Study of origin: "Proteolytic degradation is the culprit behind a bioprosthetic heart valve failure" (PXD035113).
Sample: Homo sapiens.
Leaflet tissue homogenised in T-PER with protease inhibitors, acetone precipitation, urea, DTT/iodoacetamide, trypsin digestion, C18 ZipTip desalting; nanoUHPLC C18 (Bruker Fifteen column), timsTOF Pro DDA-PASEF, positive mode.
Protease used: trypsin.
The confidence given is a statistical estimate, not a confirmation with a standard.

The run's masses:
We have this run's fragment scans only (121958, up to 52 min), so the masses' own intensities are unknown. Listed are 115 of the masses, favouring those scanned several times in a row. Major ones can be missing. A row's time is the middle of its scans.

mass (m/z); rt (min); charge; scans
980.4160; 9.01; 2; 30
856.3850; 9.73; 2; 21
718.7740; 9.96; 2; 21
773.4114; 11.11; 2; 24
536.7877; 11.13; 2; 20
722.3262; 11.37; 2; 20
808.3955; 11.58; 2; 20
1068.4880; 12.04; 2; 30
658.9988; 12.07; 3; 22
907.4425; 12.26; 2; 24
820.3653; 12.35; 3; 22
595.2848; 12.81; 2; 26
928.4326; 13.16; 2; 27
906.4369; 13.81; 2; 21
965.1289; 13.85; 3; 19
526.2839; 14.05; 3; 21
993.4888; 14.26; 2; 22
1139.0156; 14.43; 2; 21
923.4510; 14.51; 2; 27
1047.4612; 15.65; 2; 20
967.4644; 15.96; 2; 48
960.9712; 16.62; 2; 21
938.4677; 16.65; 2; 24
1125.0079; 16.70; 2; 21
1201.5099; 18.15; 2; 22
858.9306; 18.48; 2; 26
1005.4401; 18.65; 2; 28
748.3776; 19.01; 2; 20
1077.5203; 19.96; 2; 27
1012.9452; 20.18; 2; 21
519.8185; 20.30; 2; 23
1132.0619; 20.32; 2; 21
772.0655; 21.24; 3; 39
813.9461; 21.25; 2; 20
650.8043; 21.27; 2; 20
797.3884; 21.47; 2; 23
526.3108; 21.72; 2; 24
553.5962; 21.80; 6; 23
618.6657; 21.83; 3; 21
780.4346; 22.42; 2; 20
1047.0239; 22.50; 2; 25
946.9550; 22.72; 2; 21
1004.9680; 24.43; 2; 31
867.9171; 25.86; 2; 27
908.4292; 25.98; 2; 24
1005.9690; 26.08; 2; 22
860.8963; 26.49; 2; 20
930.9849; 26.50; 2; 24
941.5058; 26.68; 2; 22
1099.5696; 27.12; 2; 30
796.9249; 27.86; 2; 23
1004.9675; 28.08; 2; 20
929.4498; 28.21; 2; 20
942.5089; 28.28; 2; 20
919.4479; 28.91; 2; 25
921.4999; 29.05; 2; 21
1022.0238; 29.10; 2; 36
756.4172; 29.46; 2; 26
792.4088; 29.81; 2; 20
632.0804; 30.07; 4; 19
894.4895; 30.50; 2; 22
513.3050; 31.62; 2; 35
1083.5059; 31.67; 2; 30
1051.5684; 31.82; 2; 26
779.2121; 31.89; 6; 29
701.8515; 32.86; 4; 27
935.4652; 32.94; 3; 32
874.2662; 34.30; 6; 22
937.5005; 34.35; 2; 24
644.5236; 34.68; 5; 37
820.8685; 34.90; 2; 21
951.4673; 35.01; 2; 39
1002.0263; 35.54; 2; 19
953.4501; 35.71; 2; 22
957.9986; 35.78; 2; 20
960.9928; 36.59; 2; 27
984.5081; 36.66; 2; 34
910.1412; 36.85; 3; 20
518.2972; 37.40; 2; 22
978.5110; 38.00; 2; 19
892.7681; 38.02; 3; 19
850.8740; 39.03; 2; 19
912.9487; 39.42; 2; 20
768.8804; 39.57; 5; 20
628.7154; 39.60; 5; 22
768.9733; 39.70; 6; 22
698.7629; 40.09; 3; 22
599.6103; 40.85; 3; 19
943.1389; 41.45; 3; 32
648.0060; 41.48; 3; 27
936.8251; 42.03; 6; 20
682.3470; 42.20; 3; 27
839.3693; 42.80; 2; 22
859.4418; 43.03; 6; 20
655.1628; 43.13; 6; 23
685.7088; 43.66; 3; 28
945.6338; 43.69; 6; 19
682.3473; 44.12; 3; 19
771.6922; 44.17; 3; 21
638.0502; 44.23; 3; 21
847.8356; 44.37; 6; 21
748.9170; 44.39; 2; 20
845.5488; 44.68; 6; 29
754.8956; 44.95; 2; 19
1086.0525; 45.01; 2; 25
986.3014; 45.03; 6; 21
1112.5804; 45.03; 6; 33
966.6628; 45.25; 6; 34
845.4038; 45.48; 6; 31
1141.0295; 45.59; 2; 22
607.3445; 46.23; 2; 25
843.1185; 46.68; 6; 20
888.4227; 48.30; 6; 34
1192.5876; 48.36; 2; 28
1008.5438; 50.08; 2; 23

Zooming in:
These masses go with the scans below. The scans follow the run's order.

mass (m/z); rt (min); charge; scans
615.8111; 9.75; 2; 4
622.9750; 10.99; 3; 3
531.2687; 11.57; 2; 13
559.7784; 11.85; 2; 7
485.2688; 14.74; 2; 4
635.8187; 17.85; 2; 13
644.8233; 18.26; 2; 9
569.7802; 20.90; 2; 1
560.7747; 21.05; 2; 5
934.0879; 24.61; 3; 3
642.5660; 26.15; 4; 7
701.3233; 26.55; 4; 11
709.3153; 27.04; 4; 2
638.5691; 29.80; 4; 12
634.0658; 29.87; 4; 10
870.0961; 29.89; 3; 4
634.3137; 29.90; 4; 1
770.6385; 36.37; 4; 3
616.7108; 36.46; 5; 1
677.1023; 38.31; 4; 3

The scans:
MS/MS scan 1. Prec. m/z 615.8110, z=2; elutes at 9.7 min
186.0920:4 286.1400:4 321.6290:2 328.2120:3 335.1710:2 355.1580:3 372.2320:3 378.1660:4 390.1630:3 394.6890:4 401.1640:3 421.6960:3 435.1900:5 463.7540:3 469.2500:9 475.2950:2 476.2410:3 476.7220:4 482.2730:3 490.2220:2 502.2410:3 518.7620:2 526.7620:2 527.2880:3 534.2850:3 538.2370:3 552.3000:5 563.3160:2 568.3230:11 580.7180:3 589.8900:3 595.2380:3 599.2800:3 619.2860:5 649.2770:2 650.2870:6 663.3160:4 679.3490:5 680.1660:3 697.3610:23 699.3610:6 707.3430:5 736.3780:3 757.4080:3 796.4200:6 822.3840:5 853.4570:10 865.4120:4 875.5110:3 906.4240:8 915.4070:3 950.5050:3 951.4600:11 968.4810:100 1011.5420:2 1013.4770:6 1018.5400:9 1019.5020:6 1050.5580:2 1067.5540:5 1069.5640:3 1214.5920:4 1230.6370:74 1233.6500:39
Putative IDs:
1. YVDGVEVHNAK | 99%
Peak labels:
| m/z | ion |
|---|---|
| 469.2500 | y4+ |
| 568.3230 | y5+ |
| 697.3610 | y6+ |
| 796.4200 | y7+ |
| 853.4570 | y8+ |
| 968.4810 | y9+ |
| 1067.5540 | y10+ |
| 534.2850 | y10++ |
| 378.1660 | b3+ |
| 435.1900 | b4+ |
| 1013.4770 | b9+ |
| 679.3490 | y6-H2O+ |
| 951.4600 | y9-NH3+ |
| 286.1400 | GVE internal |

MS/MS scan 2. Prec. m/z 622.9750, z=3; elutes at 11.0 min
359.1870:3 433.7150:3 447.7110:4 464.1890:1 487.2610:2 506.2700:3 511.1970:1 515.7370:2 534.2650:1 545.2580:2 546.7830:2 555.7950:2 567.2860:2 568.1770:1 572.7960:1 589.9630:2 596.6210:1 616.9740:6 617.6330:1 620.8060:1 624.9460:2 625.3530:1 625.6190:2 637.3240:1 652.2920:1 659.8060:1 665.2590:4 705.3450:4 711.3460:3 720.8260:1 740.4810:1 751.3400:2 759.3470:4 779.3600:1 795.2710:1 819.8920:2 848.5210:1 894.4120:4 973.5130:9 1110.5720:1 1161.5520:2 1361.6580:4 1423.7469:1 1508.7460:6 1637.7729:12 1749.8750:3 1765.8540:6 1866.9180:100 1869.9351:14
Putative IDs:
1. TKESSSHHPGIAEFPSR | 99%
Peak labels:
| m/z | ion |
|---|---|
| 506.2700 | y4+ |
| 973.5130 | y9+ |
| 487.2610 | y9++ |
| 1110.5720 | y10+ |
| 555.7950 | y10++ |
| 711.3460 | y13++ |
| 1508.7460 | y14+ |
| 1637.7729 | y15+ |
| 1765.8540 | y16+ |
| 359.1870 | b3+ |
| 894.4120 | b8+ |
| 447.7110 | b8++ |
| 1161.5520 | b11+ |
| 1361.6580 | b13+ |
| 546.7830 | y10-H2O++ |
| 515.7370 | b10-H2O++ |
| 616.9740 | precursor-H2O+++ |
| 1866.9180 | precursor+ |

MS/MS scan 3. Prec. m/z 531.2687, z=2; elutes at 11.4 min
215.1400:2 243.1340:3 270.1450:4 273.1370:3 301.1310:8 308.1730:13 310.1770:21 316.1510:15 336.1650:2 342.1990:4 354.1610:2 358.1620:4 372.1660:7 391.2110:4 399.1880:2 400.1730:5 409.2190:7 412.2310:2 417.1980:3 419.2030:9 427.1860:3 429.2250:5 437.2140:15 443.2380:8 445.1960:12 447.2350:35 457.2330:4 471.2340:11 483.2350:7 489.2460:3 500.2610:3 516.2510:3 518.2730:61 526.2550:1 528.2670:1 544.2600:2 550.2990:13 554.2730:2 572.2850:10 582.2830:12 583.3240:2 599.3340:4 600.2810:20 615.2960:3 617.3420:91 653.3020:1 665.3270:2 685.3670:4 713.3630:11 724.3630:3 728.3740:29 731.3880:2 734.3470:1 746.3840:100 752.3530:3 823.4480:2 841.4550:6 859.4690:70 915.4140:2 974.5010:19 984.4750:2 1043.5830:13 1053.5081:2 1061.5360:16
Putative IDs:
1. SDLEVAHYK | 99%
Peak labels:
| m/z | ion |
|---|---|
| 310.1770 | y2+ |
| 447.2350 | y3+ |
| 518.2730 | y4+ |
| 617.3420 | y5+ |
| 746.3840 | y6+ |
| 859.4690 | y7+ |
| 974.5010 | y8+ |
| 316.1510 | b3+ |
| 445.1960 | b4+ |
| 544.2600 | b5+ |
| 615.2960 | b6+ |
| 752.3530 | b7+ |
| 915.4140 | b8+ |
| 429.2250 | y3-H2O+ |
| 500.2610 | y4-H2O+ |
| 728.3740 | y6-H2O+ |
| 841.4550 | y7-H2O+ |
| 427.1860 | b4-H2O+ |
| 526.2550 | b5-H2O+ |
| 734.3470 | b7-H2O+ |
| 417.1980 | a4+ |
| 724.3630 | a7+ |
| 215.1400 | LE-CO internal |
| 243.1340 | LE internal |
| 273.1370 | HY-CO internal |
| 301.1310 | HY internal |
| 308.1730 | VAH internal |
| 358.1620 | DLE internal |
| 372.1660 | AHY internal |
| 437.2140 | EVAH internal |
| 457.2330 | DLEV internal |
| 471.2340 | VAHY internal |

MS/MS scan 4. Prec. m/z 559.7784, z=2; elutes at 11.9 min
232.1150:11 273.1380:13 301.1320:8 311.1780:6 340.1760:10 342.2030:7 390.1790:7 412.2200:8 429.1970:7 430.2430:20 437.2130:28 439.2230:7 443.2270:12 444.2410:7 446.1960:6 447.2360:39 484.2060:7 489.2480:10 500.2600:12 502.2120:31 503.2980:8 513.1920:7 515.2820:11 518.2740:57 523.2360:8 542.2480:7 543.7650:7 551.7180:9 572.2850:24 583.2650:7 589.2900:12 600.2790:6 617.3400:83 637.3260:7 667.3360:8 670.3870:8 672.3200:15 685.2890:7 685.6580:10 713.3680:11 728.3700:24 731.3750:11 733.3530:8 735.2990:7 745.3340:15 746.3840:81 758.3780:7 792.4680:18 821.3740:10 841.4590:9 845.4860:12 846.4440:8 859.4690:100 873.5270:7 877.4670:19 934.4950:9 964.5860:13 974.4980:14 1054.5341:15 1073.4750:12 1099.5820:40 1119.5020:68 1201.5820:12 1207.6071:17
Against scan 3, this peptide measures about 57.02 Da heavier. Recurring here: scan 3's y3+, y4+, y5+, y6+, y7+ and y8+. Shifted by that mass: that scan's b4+ to 502.2120, b6+ to 672.3200.
Putative IDs:
1. [Carbamidomethyl]-SDLEVAHYK | 85%
Peak labels:
| m/z | ion |
|---|---|
| 447.2360 | y3+ |
| 518.2740 | y4+ |
| 617.3400 | y5+ |
| 746.3840 | y6+ |
| 859.4690 | y7+ |
| 430.2430 | y7++ |
| 974.4980 | y8+ |
| 502.2120 | b4+ |
| 672.3200 | b6+ |
| 500.2600 | y4-H2O+ |
| 728.3700 | y6-H2O+ |
| 841.4590 | y7-H2O+ |
| 484.2060 | b4-H2O+ |
| 301.1320 | HY internal |
| 342.2030 | LEV internal |
| 437.2130 | EVAH internal |

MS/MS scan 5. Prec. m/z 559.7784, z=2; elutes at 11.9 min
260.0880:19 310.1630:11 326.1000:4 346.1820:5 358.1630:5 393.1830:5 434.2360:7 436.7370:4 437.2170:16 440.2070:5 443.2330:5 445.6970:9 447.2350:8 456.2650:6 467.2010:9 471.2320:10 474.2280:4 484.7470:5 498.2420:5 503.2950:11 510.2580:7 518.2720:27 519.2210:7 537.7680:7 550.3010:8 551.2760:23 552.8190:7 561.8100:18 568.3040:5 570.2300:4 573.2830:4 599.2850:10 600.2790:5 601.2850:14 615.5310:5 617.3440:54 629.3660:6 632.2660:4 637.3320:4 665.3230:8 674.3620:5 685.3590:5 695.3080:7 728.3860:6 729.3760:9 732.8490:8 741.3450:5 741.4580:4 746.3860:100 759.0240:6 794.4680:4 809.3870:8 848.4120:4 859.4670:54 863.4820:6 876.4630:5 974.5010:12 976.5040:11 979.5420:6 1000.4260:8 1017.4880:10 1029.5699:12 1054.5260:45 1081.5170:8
The same precursor as scan 4 and at about the same time. Recurring here: scan 4's y3+, y4+, y5+, y6+, y7+ and y8+.
Putative IDs:
1. [Carbamidomethyl]-SDLEVAHYK | 80%
2. SD[Carbamidomethyl]LEVAHYK | 5%
Peak labels (best match):
| m/z | ion |
|---|---|
| 447.2350 | y3+ |
| 518.2720 | y4+ |
| 617.3440 | y5+ |
| 746.3860 | y6+ |
| 859.4670 | y7+ |
| 974.5010 | y8+ |
| 260.0880 | b2+ |
| 601.2850 | b5+ |
| 809.3870 | b7+ |
| 728.3860 | y6-H2O+ |
| 358.1630 | DLE internal |
| 437.2170 | EVAH internal |

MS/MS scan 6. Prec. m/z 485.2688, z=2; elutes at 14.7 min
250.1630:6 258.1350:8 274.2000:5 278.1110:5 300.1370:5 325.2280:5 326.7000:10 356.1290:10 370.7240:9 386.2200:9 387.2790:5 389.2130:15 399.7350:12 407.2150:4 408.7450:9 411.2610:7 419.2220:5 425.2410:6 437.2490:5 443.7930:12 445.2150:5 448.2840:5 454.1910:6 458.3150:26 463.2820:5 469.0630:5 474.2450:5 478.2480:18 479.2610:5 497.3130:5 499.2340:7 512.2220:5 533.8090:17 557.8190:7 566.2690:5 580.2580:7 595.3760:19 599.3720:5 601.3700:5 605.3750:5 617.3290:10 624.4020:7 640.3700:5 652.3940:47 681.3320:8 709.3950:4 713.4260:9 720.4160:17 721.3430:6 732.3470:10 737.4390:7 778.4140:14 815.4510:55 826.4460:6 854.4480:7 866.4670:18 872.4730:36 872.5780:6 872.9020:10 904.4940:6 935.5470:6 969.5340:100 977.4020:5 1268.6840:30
Putative IDs:
1. PGYGHAVLR | 99%
Peak labels:
| m/z | ion |
|---|---|
| 387.2790 | y3+ |
| 458.3150 | y4+ |
| 595.3760 | y5+ |
| 652.3940 | y6+ |
| 326.7000 | y6++ |
| 815.4510 | y7+ |
| 872.4730 | y8+ |
| 512.2220 | b5+ |
| 300.1370 | b3-H2O+ |
| 389.2130 | b8-H2O++ |
| 969.5340 | precursor+ |

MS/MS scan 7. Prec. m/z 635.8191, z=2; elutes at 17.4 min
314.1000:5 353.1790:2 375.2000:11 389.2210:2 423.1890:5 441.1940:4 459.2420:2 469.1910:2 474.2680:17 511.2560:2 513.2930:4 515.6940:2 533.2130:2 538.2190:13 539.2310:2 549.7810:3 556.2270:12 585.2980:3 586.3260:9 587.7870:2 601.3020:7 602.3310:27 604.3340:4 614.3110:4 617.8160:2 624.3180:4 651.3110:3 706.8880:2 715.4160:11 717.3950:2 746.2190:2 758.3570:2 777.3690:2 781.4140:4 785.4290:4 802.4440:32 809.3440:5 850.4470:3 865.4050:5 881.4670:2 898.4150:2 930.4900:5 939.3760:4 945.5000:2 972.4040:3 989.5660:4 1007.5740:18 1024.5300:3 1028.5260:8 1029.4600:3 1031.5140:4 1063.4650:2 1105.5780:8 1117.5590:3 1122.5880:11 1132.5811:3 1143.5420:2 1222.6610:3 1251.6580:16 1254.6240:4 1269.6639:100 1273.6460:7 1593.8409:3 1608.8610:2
Putative IDs:
1. ELD[Dehydrated]ESLQVAER | 40%
2. E[Dehydrated]LDESLQVAER | 30%
3. ELDE[Dehydrated]SLQVAER | 20%
Peak labels (best match):
| m/z | ion |
|---|---|
| 375.2000 | y3+ |
| 474.2680 | y4+ |
| 602.3310 | y5+ |
| 715.4160 | y6+ |
| 802.4440 | y7+ |
| 469.1910 | b4+ |
| 556.2270 | b5+ |
| 585.2980 | y5-NH3+ |
| 538.2190 | b5-H2O+ |
| 314.1000 | D[Dehydrated]ES internal |

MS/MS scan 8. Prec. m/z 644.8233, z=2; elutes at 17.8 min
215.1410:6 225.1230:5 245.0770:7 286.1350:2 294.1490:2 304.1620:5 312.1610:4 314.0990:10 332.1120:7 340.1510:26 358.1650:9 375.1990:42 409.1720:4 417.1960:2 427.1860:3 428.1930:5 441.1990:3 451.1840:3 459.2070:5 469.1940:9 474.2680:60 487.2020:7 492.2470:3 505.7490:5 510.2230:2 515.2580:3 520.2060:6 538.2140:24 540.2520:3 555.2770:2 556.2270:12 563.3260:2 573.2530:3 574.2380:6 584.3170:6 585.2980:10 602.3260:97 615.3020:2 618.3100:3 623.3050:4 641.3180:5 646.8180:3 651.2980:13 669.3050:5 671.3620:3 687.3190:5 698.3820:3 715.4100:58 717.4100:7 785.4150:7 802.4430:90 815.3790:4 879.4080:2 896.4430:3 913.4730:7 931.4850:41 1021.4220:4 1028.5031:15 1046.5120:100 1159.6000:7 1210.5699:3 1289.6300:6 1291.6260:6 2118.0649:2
Putative IDs:
1. ELDESLQVAER | 99%
Peak labels:
| m/z | ion |
|---|---|
| 304.1620 | y2+ |
| 375.1990 | y3+ |
| 474.2680 | y4+ |
| 602.3260 | y5+ |
| 715.4100 | y6+ |
| 802.4430 | y7+ |
| 931.4850 | y8+ |
| 1046.5120 | y9+ |
| 1159.6000 | y10+ |
| 358.1650 | b3+ |
| 487.2020 | b4+ |
| 574.2380 | b5+ |
| 687.3190 | b6+ |
| 815.3790 | b7+ |
| 584.3170 | y5-H2O+ |
| 585.2980 | y5-NH3+ |
| 698.3820 | y6-NH3+ |
| 785.4150 | y7-NH3+ |
| 913.4730 | y8-H2O+ |
| 1028.5031 | y9-H2O+ |
| 225.1230 | b2-H2O+ |
| 340.1510 | b3-H2O+ |
| 469.1940 | b4-H2O+ |
| 556.2270 | b5-H2O+ |
| 669.3050 | b6-H2O+ |
| 896.4430 | b8-H2O+ |
| 215.1410 | a2+ |
| 459.2070 | a4+ |
| 245.0770 | DE internal |
| 314.0990 | DES-H2O internal |
| 332.1120 | DES internal |

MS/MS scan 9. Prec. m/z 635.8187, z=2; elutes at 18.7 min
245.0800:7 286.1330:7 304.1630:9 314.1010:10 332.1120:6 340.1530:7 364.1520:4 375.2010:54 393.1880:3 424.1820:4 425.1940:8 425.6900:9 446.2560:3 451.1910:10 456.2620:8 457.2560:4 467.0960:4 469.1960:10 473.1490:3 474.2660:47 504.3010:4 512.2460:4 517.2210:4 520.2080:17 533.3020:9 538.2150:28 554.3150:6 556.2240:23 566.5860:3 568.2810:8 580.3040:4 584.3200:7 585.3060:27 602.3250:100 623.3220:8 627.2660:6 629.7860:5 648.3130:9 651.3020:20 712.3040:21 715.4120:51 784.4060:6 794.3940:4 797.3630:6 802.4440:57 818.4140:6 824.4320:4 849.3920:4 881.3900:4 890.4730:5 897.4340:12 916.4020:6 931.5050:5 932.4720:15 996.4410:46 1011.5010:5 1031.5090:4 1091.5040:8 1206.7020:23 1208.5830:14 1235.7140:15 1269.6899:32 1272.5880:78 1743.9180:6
Against scan 8, this peptide measures about 18.01 Da lighter. The peaks in common include that scan's y2+, y3+, y4+, y5+, y6+ and y7+. Moved by the same mass: that scan's b3+ to 340.1530, b4+ to 469.1960, b5+ to 556.2240, b7+ to 797.3630.
Putative IDs:
1. [Glu->pyro-Glu]-ELDESLQVAER | 90%
Peak labels:
| m/z | ion |
|---|---|
| 304.1630 | y2+ |
| 375.2010 | y3+ |
| 474.2660 | y4+ |
| 602.3250 | y5+ |
| 715.4120 | y6+ |
| 802.4440 | y7+ |
| 580.3040 | y10++ |
| 340.1530 | b3+ |
| 469.1960 | b4+ |
| 556.2240 | b5+ |
| 797.3630 | b7+ |
| 456.2620 | y4-H2O+ |
| 584.3200 | y5-H2O+ |
| 585.3060 | y5-NH3+ |
| 451.1910 | b4-H2O+ |
| 538.2150 | b5-H2O+ |
| 651.3020 | b6-H2O+ |
| 245.0800 | DE internal |
| 314.1010 | DES-H2O internal |
| 332.1120 | DES internal |

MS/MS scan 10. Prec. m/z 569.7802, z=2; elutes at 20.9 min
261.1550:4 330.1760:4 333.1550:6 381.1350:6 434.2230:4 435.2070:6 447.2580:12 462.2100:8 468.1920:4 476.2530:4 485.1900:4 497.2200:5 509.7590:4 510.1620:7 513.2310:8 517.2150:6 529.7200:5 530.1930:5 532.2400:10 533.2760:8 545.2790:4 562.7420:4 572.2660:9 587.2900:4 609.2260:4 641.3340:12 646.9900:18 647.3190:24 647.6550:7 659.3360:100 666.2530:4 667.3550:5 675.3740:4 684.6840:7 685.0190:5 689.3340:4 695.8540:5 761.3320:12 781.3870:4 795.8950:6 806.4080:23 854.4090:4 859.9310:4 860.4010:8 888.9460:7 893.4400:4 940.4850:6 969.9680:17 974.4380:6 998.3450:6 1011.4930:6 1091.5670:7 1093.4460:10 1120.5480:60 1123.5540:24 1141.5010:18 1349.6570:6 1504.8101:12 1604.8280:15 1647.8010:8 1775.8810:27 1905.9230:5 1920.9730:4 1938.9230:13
Putative IDs:
1. QGFFPDSVNK | 90%
Peak labels:
| m/z | ion |
|---|---|
| 261.1550 | y2+ |
| 447.2580 | y4+ |
| 659.3360 | y6+ |
| 330.1760 | y6++ |
| 806.4080 | y7+ |
| 333.1550 | b3+ |
| 641.3340 | y6-H2O+ |
| 462.2100 | b4-H2O+ |
| 761.3320 | b7-H2O+ |
| 860.4010 | b8-H2O+ |
| 974.4380 | b9-H2O+ |
| 513.2310 | PDSVN internal |

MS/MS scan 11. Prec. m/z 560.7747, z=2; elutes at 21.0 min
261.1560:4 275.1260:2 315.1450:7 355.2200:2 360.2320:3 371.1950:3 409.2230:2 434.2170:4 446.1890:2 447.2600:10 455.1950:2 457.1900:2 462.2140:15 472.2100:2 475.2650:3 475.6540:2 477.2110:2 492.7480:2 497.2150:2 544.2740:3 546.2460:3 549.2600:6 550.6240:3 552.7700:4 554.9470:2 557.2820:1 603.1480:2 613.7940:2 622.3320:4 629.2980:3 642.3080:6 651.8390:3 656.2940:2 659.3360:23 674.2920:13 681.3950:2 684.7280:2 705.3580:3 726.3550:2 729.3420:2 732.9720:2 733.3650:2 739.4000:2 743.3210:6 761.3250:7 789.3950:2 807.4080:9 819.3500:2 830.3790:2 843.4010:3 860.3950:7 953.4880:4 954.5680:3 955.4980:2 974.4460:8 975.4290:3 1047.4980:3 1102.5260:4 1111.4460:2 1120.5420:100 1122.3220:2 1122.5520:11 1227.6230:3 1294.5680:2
Putative IDs: unassigned

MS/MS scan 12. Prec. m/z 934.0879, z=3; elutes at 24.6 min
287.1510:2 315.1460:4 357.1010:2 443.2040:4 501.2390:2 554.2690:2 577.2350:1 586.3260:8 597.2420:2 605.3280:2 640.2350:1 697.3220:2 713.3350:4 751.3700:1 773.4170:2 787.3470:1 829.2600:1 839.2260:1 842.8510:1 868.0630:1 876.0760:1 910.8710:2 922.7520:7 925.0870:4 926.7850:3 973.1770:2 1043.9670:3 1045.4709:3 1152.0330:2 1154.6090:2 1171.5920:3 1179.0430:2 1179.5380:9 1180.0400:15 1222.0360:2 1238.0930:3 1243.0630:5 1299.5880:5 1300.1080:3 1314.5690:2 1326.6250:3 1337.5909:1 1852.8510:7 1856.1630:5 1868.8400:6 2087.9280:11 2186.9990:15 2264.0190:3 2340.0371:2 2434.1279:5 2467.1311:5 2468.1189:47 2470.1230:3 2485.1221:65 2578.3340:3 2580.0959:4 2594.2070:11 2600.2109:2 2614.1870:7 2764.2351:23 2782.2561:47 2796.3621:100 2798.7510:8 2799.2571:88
Putative IDs: unassigned

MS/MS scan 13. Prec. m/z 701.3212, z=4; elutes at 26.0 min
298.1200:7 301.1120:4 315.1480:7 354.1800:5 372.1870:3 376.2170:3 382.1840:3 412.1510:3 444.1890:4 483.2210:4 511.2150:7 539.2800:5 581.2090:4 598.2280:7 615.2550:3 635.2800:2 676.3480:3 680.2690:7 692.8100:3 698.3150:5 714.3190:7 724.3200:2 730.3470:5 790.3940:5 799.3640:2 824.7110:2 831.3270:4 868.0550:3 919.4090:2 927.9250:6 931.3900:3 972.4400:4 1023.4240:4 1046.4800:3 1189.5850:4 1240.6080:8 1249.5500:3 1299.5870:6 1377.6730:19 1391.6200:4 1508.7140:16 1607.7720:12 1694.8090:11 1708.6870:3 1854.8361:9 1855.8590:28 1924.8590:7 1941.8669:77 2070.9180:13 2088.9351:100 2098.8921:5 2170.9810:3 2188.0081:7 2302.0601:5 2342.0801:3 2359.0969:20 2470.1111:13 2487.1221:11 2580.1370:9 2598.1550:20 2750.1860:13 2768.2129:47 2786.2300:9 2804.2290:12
Putative IDs:
1. WQEGNVFSC[Carbamidomethyl]SVMHEALHNHYTQK | 99%
Peak labels:
| m/z | ion |
|---|---|
| 376.2170 | y3+ |
| 539.2800 | y4+ |
| 676.3480 | y5+ |
| 790.3940 | y6+ |
| 1240.6080 | y10+ |
| 1377.6730 | y11+ |
| 1508.7140 | y12+ |
| 1607.7720 | y13+ |
| 1694.8090 | y14+ |
| 1854.8361 | y15+ |
| 927.9250 | y15++ |
| 1941.8669 | y16+ |
| 2088.9351 | y17+ |
| 2188.0081 | y18+ |
| 2302.0601 | y19+ |
| 2359.0969 | y20+ |
| 315.1480 | b2+ |
| 444.1890 | b3+ |
| 615.2550 | b5+ |
| 714.3190 | b6+ |
| 919.4090 | y15-NH3++ |
| 1924.8590 | y16-NH3+ |
| 2070.9180 | y17-H2O+ |
| 2170.9810 | y18-NH3+ |
| 2342.0801 | y20-NH3+ |
| 2470.1111 | y21-H2O+ |
| 2598.1550 | y22-H2O+ |
| 1299.5870 | y22-H2O++ |
| 298.1200 | b2-NH3+ |
| 598.2280 | b5-NH3+ |
| 931.3900 | b8-NH3+ |

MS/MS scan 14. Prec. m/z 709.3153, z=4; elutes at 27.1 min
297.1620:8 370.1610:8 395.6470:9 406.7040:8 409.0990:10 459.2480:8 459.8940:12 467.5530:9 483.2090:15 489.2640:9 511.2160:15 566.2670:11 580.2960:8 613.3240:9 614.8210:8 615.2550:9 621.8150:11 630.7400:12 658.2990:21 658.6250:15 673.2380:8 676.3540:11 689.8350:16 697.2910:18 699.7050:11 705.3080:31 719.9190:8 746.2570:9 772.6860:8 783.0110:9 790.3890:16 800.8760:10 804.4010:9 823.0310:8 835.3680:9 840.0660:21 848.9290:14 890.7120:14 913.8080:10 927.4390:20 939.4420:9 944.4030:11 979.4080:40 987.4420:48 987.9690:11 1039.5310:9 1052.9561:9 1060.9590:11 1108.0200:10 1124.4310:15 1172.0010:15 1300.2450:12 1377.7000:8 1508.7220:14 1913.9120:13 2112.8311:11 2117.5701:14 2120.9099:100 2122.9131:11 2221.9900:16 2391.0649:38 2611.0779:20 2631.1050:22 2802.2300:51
Putative IDs: no peptide assigned

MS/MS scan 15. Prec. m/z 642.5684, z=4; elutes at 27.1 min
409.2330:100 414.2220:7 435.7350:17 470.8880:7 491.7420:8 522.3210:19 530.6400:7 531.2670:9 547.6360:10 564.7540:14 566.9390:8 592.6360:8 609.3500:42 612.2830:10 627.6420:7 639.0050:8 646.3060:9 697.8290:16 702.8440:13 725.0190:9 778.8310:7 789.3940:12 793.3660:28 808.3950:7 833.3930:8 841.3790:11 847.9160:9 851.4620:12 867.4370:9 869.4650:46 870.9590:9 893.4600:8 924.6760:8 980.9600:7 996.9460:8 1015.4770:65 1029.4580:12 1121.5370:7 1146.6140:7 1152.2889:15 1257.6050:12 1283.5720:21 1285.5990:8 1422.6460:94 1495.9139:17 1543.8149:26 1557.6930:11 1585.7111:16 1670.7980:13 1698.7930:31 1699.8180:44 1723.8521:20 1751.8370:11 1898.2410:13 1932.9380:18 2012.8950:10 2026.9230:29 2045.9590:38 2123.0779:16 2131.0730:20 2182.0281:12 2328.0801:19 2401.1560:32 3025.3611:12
Putative IDs:
1. FFTREPQDTYHYLP[Oxidation]FSLPHR | 40%
Peak labels:
| m/z | ion |
|---|---|
| 409.2330 | y3+ |
| 522.3210 | y4+ |
| 609.3500 | y5+ |
| 869.4650 | y7+ |
| 1285.5990 | b10+ |
| 1422.6460 | b11+ |
| 1585.7111 | b12+ |
| 793.3660 | b12++ |
| 1698.7930 | b13+ |
| 566.9390 | b13+++ |
| 2045.9590 | b16+ |
| 851.4620 | y7-H2O+ |
| 841.3790 | b13-NH3++ |
| 1257.6050 | a10+ |
| 1670.7980 | a13+ |

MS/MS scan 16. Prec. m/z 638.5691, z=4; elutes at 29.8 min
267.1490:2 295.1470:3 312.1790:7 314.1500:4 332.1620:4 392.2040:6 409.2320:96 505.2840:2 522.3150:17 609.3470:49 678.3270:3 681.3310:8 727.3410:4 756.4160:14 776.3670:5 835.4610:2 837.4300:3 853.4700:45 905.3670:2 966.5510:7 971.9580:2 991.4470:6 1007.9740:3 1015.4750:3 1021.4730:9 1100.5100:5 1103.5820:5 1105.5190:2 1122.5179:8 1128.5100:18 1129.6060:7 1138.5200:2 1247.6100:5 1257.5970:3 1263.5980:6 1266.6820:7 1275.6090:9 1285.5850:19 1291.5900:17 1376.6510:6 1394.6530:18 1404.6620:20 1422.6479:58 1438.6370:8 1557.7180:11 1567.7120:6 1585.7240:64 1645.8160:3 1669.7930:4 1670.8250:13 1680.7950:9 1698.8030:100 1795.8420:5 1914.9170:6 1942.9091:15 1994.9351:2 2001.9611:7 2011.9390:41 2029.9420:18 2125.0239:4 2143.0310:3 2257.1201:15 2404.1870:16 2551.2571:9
Putative IDs:
1. FFTREPQDTYHYLPFSLPHR | 99%
Peak labels:
| m/z | ion |
|---|---|
| 312.1790 | y2+ |
| 409.2320 | y3+ |
| 522.3150 | y4+ |
| 609.3470 | y5+ |
| 756.4160 | y6+ |
| 853.4700 | y7+ |
| 966.5510 | y8+ |
| 1129.6060 | y9+ |
| 1266.6820 | y10+ |
| 1645.8160 | y13+ |
| 2257.1201 | y18+ |
| 2404.1870 | y19+ |
| 295.1470 | b2+ |
| 681.3310 | b5+ |
| 1021.4730 | b8+ |
| 1122.5179 | b9+ |
| 1285.5850 | b10+ |
| 1422.6479 | b11+ |
| 1585.7240 | b12+ |
| 1698.8030 | b13+ |
| 1795.8420 | b14+ |
| 1942.9091 | b15+ |
| 971.9580 | b15++ |
| 2029.9420 | b16+ |
| 1015.4750 | b16++ |
| 2143.0310 | b17+ |
| 392.2040 | y3-NH3+ |
| 505.2840 | y4-NH3+ |
| 835.4610 | y7-H2O+ |
| 332.1620 | b5-H2O++ |
| 1567.7120 | b12-H2O+ |
| 1680.7950 | b13-H2O+ |
| 2011.9390 | b16-H2O+ |
| 2125.0239 | b17-H2O+ |
| 267.1490 | a2+ |
| 1257.5970 | a10+ |
| 1394.6530 | a11+ |
| 1557.7180 | a12+ |
| 1914.9170 | a15+ |
| 2001.9611 | a16+ |
| 2551.2571 | precursor+ |

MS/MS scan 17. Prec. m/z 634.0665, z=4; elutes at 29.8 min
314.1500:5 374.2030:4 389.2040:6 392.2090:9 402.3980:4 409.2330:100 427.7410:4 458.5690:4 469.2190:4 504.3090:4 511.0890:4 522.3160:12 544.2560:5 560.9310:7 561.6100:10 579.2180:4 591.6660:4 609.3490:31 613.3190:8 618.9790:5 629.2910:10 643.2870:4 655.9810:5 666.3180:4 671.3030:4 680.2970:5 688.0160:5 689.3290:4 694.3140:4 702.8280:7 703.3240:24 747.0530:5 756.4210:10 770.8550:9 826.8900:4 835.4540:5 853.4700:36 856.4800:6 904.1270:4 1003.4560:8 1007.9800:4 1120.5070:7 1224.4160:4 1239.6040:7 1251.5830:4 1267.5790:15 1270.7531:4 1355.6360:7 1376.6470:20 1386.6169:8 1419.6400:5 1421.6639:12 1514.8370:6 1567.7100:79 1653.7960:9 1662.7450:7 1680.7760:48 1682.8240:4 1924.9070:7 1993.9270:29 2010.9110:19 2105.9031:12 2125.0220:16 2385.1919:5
Putative IDs:
1. FFT[Dehydrated]REPQDTYHYLPFSLPHR | 35%
2. FFTREPQD[Dehydrated]TYHYLPFSLPHR | 25%
3. FFTRE[Dehydrated]PQDTYHYLPFSLPHR | 20%
4. FFTREPQDT[Dehydrated]YHYLPFSLPHR | 5%
Peak labels (best match):
| m/z | ion |
|---|---|
| 409.2330 | y3+ |
| 522.3160 | y4+ |
| 609.3490 | y5+ |
| 756.4210 | y6+ |
| 853.4700 | y7+ |
| 747.0530 | y18+++ |
| 1003.4560 | b8+ |
| 1267.5790 | b10+ |
| 702.8280 | b11++ |
| 1567.7100 | b12+ |
| 1680.7760 | b13+ |
| 560.9310 | b13+++ |
| 1924.9070 | b15+ |
| 671.3030 | b16+++ |
| 2125.0220 | b17+ |
| 392.2090 | y3-NH3+ |
| 504.3090 | y4-H2O+ |
| 835.4540 | y7-H2O+ |
| 544.2560 | b9-NH3++ |
| 1386.6169 | b11-H2O+ |
| 694.3140 | b11-NH3++ |
| 1662.7450 | b13-H2O+ |
| 1993.9270 | b16-H2O+ |

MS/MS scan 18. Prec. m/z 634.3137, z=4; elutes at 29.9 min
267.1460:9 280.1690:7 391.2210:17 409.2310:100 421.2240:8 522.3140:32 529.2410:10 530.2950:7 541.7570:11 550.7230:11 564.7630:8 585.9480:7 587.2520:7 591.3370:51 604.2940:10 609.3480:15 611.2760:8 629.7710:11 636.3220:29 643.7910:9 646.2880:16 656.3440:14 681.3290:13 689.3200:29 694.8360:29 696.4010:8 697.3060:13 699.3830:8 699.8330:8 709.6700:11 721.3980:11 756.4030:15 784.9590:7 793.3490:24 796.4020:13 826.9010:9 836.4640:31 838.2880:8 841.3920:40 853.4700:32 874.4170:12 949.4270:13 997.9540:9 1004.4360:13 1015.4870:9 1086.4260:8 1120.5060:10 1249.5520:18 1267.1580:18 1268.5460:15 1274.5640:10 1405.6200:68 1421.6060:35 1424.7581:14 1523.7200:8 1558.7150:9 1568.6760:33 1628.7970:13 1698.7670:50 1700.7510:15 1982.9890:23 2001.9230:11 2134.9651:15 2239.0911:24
Putative IDs: unassigned

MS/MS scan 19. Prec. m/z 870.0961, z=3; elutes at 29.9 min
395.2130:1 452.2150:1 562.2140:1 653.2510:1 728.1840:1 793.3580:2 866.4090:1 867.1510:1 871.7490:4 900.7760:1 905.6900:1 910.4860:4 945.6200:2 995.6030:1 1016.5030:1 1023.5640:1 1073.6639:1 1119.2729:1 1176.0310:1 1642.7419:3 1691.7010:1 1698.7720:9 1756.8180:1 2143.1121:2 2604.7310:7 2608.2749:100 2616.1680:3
Putative IDs:
1. FFTREPQDTYHYLPFSLPH[Carbamidomethyl]R | 35%
Peak labels:
| m/z | ion |
|---|---|
| 910.4860 | y7+ |
| 1023.5640 | y8+ |
| 793.3580 | b12++ |
| 1698.7720 | b13+ |
| 2608.2749 | precursor+ |

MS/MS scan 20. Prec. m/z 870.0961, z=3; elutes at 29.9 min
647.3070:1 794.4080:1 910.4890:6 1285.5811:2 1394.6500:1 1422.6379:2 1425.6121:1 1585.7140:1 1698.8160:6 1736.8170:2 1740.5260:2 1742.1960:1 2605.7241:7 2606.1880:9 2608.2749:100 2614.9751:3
Putative IDs:
1. FFTREPQDTYHYLPFSLPH[Carbamidomethyl]R | 35%
Peak labels:
| m/z | ion |
|---|---|
| 910.4890 | y7+ |
| 794.4080 | y12++ |
| 1285.5811 | b10+ |
| 1422.6379 | b11+ |
| 1585.7140 | b12+ |
| 1698.8160 | b13+ |
| 1394.6500 | a11+ |
| 2608.2749 | precursor+ |

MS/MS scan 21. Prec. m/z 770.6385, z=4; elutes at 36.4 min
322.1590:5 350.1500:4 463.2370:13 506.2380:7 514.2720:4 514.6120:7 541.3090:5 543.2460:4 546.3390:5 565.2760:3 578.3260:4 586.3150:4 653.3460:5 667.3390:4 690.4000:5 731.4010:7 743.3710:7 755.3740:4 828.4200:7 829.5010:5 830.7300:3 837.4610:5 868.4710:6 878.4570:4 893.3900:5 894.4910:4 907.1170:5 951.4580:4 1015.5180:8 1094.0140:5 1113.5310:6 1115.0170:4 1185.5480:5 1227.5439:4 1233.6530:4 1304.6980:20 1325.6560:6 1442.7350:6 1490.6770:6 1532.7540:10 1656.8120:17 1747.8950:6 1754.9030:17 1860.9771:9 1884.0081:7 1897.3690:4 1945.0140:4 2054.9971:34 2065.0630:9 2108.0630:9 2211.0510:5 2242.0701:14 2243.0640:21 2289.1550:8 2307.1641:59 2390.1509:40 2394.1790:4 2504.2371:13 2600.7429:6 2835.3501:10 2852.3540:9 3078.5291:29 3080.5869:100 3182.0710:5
Putative IDs:
1. VKWYLFGMGNEVDVHAAFFHGQALTNK | 99%
Peak labels:
| m/z | ion |
|---|---|
| 731.4010 | y7+ |
| 868.4710 | y8+ |
| 1015.5180 | y9+ |
| 1233.6530 | y11+ |
| 1304.6980 | y12+ |
| 514.2720 | y14+++ |
| 828.4200 | y15++ |
| 1754.9030 | y16+ |
| 2054.9971 | y19+ |
| 2243.0640 | y21+ |
| 2390.1509 | y22+ |
| 2852.3540 | y25+ |
| 951.4580 | y25+++ |
| 690.4000 | b5+ |
| 837.4610 | b6+ |
| 894.4910 | b7+ |
| 1325.6560 | b11+ |
| 1113.5310 | y21-NH3++ |
| 2835.3501 | y25-NH3+ |
| 463.2370 | WYL internal |

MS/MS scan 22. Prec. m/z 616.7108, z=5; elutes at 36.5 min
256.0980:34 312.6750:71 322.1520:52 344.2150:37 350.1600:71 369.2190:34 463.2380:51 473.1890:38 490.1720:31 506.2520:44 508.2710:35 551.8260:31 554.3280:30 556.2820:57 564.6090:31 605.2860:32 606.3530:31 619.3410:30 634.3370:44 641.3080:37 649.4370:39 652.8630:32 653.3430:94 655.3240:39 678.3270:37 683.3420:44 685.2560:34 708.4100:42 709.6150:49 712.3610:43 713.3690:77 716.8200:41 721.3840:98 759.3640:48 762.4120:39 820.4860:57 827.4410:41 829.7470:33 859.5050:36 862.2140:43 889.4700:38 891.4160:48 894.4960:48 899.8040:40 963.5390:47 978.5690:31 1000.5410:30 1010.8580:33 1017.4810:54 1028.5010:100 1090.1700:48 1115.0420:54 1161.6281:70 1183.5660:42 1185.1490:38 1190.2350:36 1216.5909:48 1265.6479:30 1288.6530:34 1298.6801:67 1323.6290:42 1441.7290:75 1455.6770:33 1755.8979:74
Putative IDs:
1. VKWYLFGMGNEVDVHAAFFHGQALTNK | 60%
Peak labels:
| m/z | ion |
|---|---|
| 508.2710 | y9++ |
| 1441.7290 | y13+ |
| 721.3840 | y13++ |
| 894.4960 | b7+ |
| 1216.5909 | y11-NH3+ |
| 712.3610 | y13-H2O++ |

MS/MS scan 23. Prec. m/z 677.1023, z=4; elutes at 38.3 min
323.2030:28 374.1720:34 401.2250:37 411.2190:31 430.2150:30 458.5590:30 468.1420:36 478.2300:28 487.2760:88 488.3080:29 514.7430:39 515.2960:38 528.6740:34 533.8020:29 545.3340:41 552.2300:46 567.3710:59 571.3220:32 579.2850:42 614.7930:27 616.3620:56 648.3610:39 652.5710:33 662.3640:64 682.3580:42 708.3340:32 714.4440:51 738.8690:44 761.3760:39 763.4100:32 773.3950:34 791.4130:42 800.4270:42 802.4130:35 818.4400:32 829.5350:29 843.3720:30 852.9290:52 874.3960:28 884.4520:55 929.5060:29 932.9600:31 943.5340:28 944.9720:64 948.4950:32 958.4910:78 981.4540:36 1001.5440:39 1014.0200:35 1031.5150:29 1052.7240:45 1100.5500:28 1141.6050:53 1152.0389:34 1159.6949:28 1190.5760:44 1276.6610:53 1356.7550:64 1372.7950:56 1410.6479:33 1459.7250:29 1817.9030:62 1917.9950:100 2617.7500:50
Putative IDs:
1. LKSWFEPLVEDM[Oxidation]QRQWAGLVEK | 80%
2. LKSWFEPLVEDMQRQW[Oxidation]AGLVEK | 10%
Peak labels (best match):
| m/z | ion |
|---|---|
| 488.3080 | y4+ |
| 545.3340 | y5+ |
| 616.3620 | y6+ |
| 738.8690 | y12++ |
| 852.9290 | y14++ |
| 1817.9030 | y15+ |
| 515.2960 | b4+ |
| 662.3640 | b5+ |
| 791.4130 | b6+ |
| 1001.5440 | b8+ |
| 1459.7250 | y12-NH3+ |
| 773.3950 | b6-H2O+ |
| 1100.5500 | b18-H2O++ |
| 763.4100 | a6+ |
| 374.1720 | FEP internal |

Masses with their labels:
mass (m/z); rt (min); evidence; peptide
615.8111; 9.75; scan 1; YVDGVEVHNAK
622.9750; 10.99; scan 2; TKESSSHHPGIAEFPSR
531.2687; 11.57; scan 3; SDLEVAHYK
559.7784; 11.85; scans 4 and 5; [Carbamidomethyl]-SDLEVAHYK
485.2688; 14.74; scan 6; PGYGHAVLR
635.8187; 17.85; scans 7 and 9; [Glu->pyro-Glu]-ELDESLQVAER
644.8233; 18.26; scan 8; ELDESLQVAER
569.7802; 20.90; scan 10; QGFFPDSVNK
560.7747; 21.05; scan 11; not assigned
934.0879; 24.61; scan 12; not assigned
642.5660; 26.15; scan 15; FFTREPQDTYHYLP[Oxidation]FSLPHR (only a guess)
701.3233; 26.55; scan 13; WQEGNVFSC[Carbamidomethyl]SVMHEALHNHYTQK
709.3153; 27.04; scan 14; not assigned
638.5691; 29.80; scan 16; FFTREPQDTYHYLPFSLPHR
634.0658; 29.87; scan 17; FFT[Dehydrated]REPQDTYHYLPFSLPHR (site uncertain)
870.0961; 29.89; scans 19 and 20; FFTREPQDTYHYLPFSLPH[Carbamidomethyl]R (only a guess)
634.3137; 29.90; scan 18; not assigned
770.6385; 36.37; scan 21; VKWYLFGMGNEVDVHAAFFHGQALTNK
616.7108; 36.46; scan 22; VKWYLFGMGNEVDVHAAFFHGQALTNK (uncertain)
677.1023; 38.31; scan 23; LKSWFEPLVEDM[Oxidation]QRQWAGLVEK (site uncertain)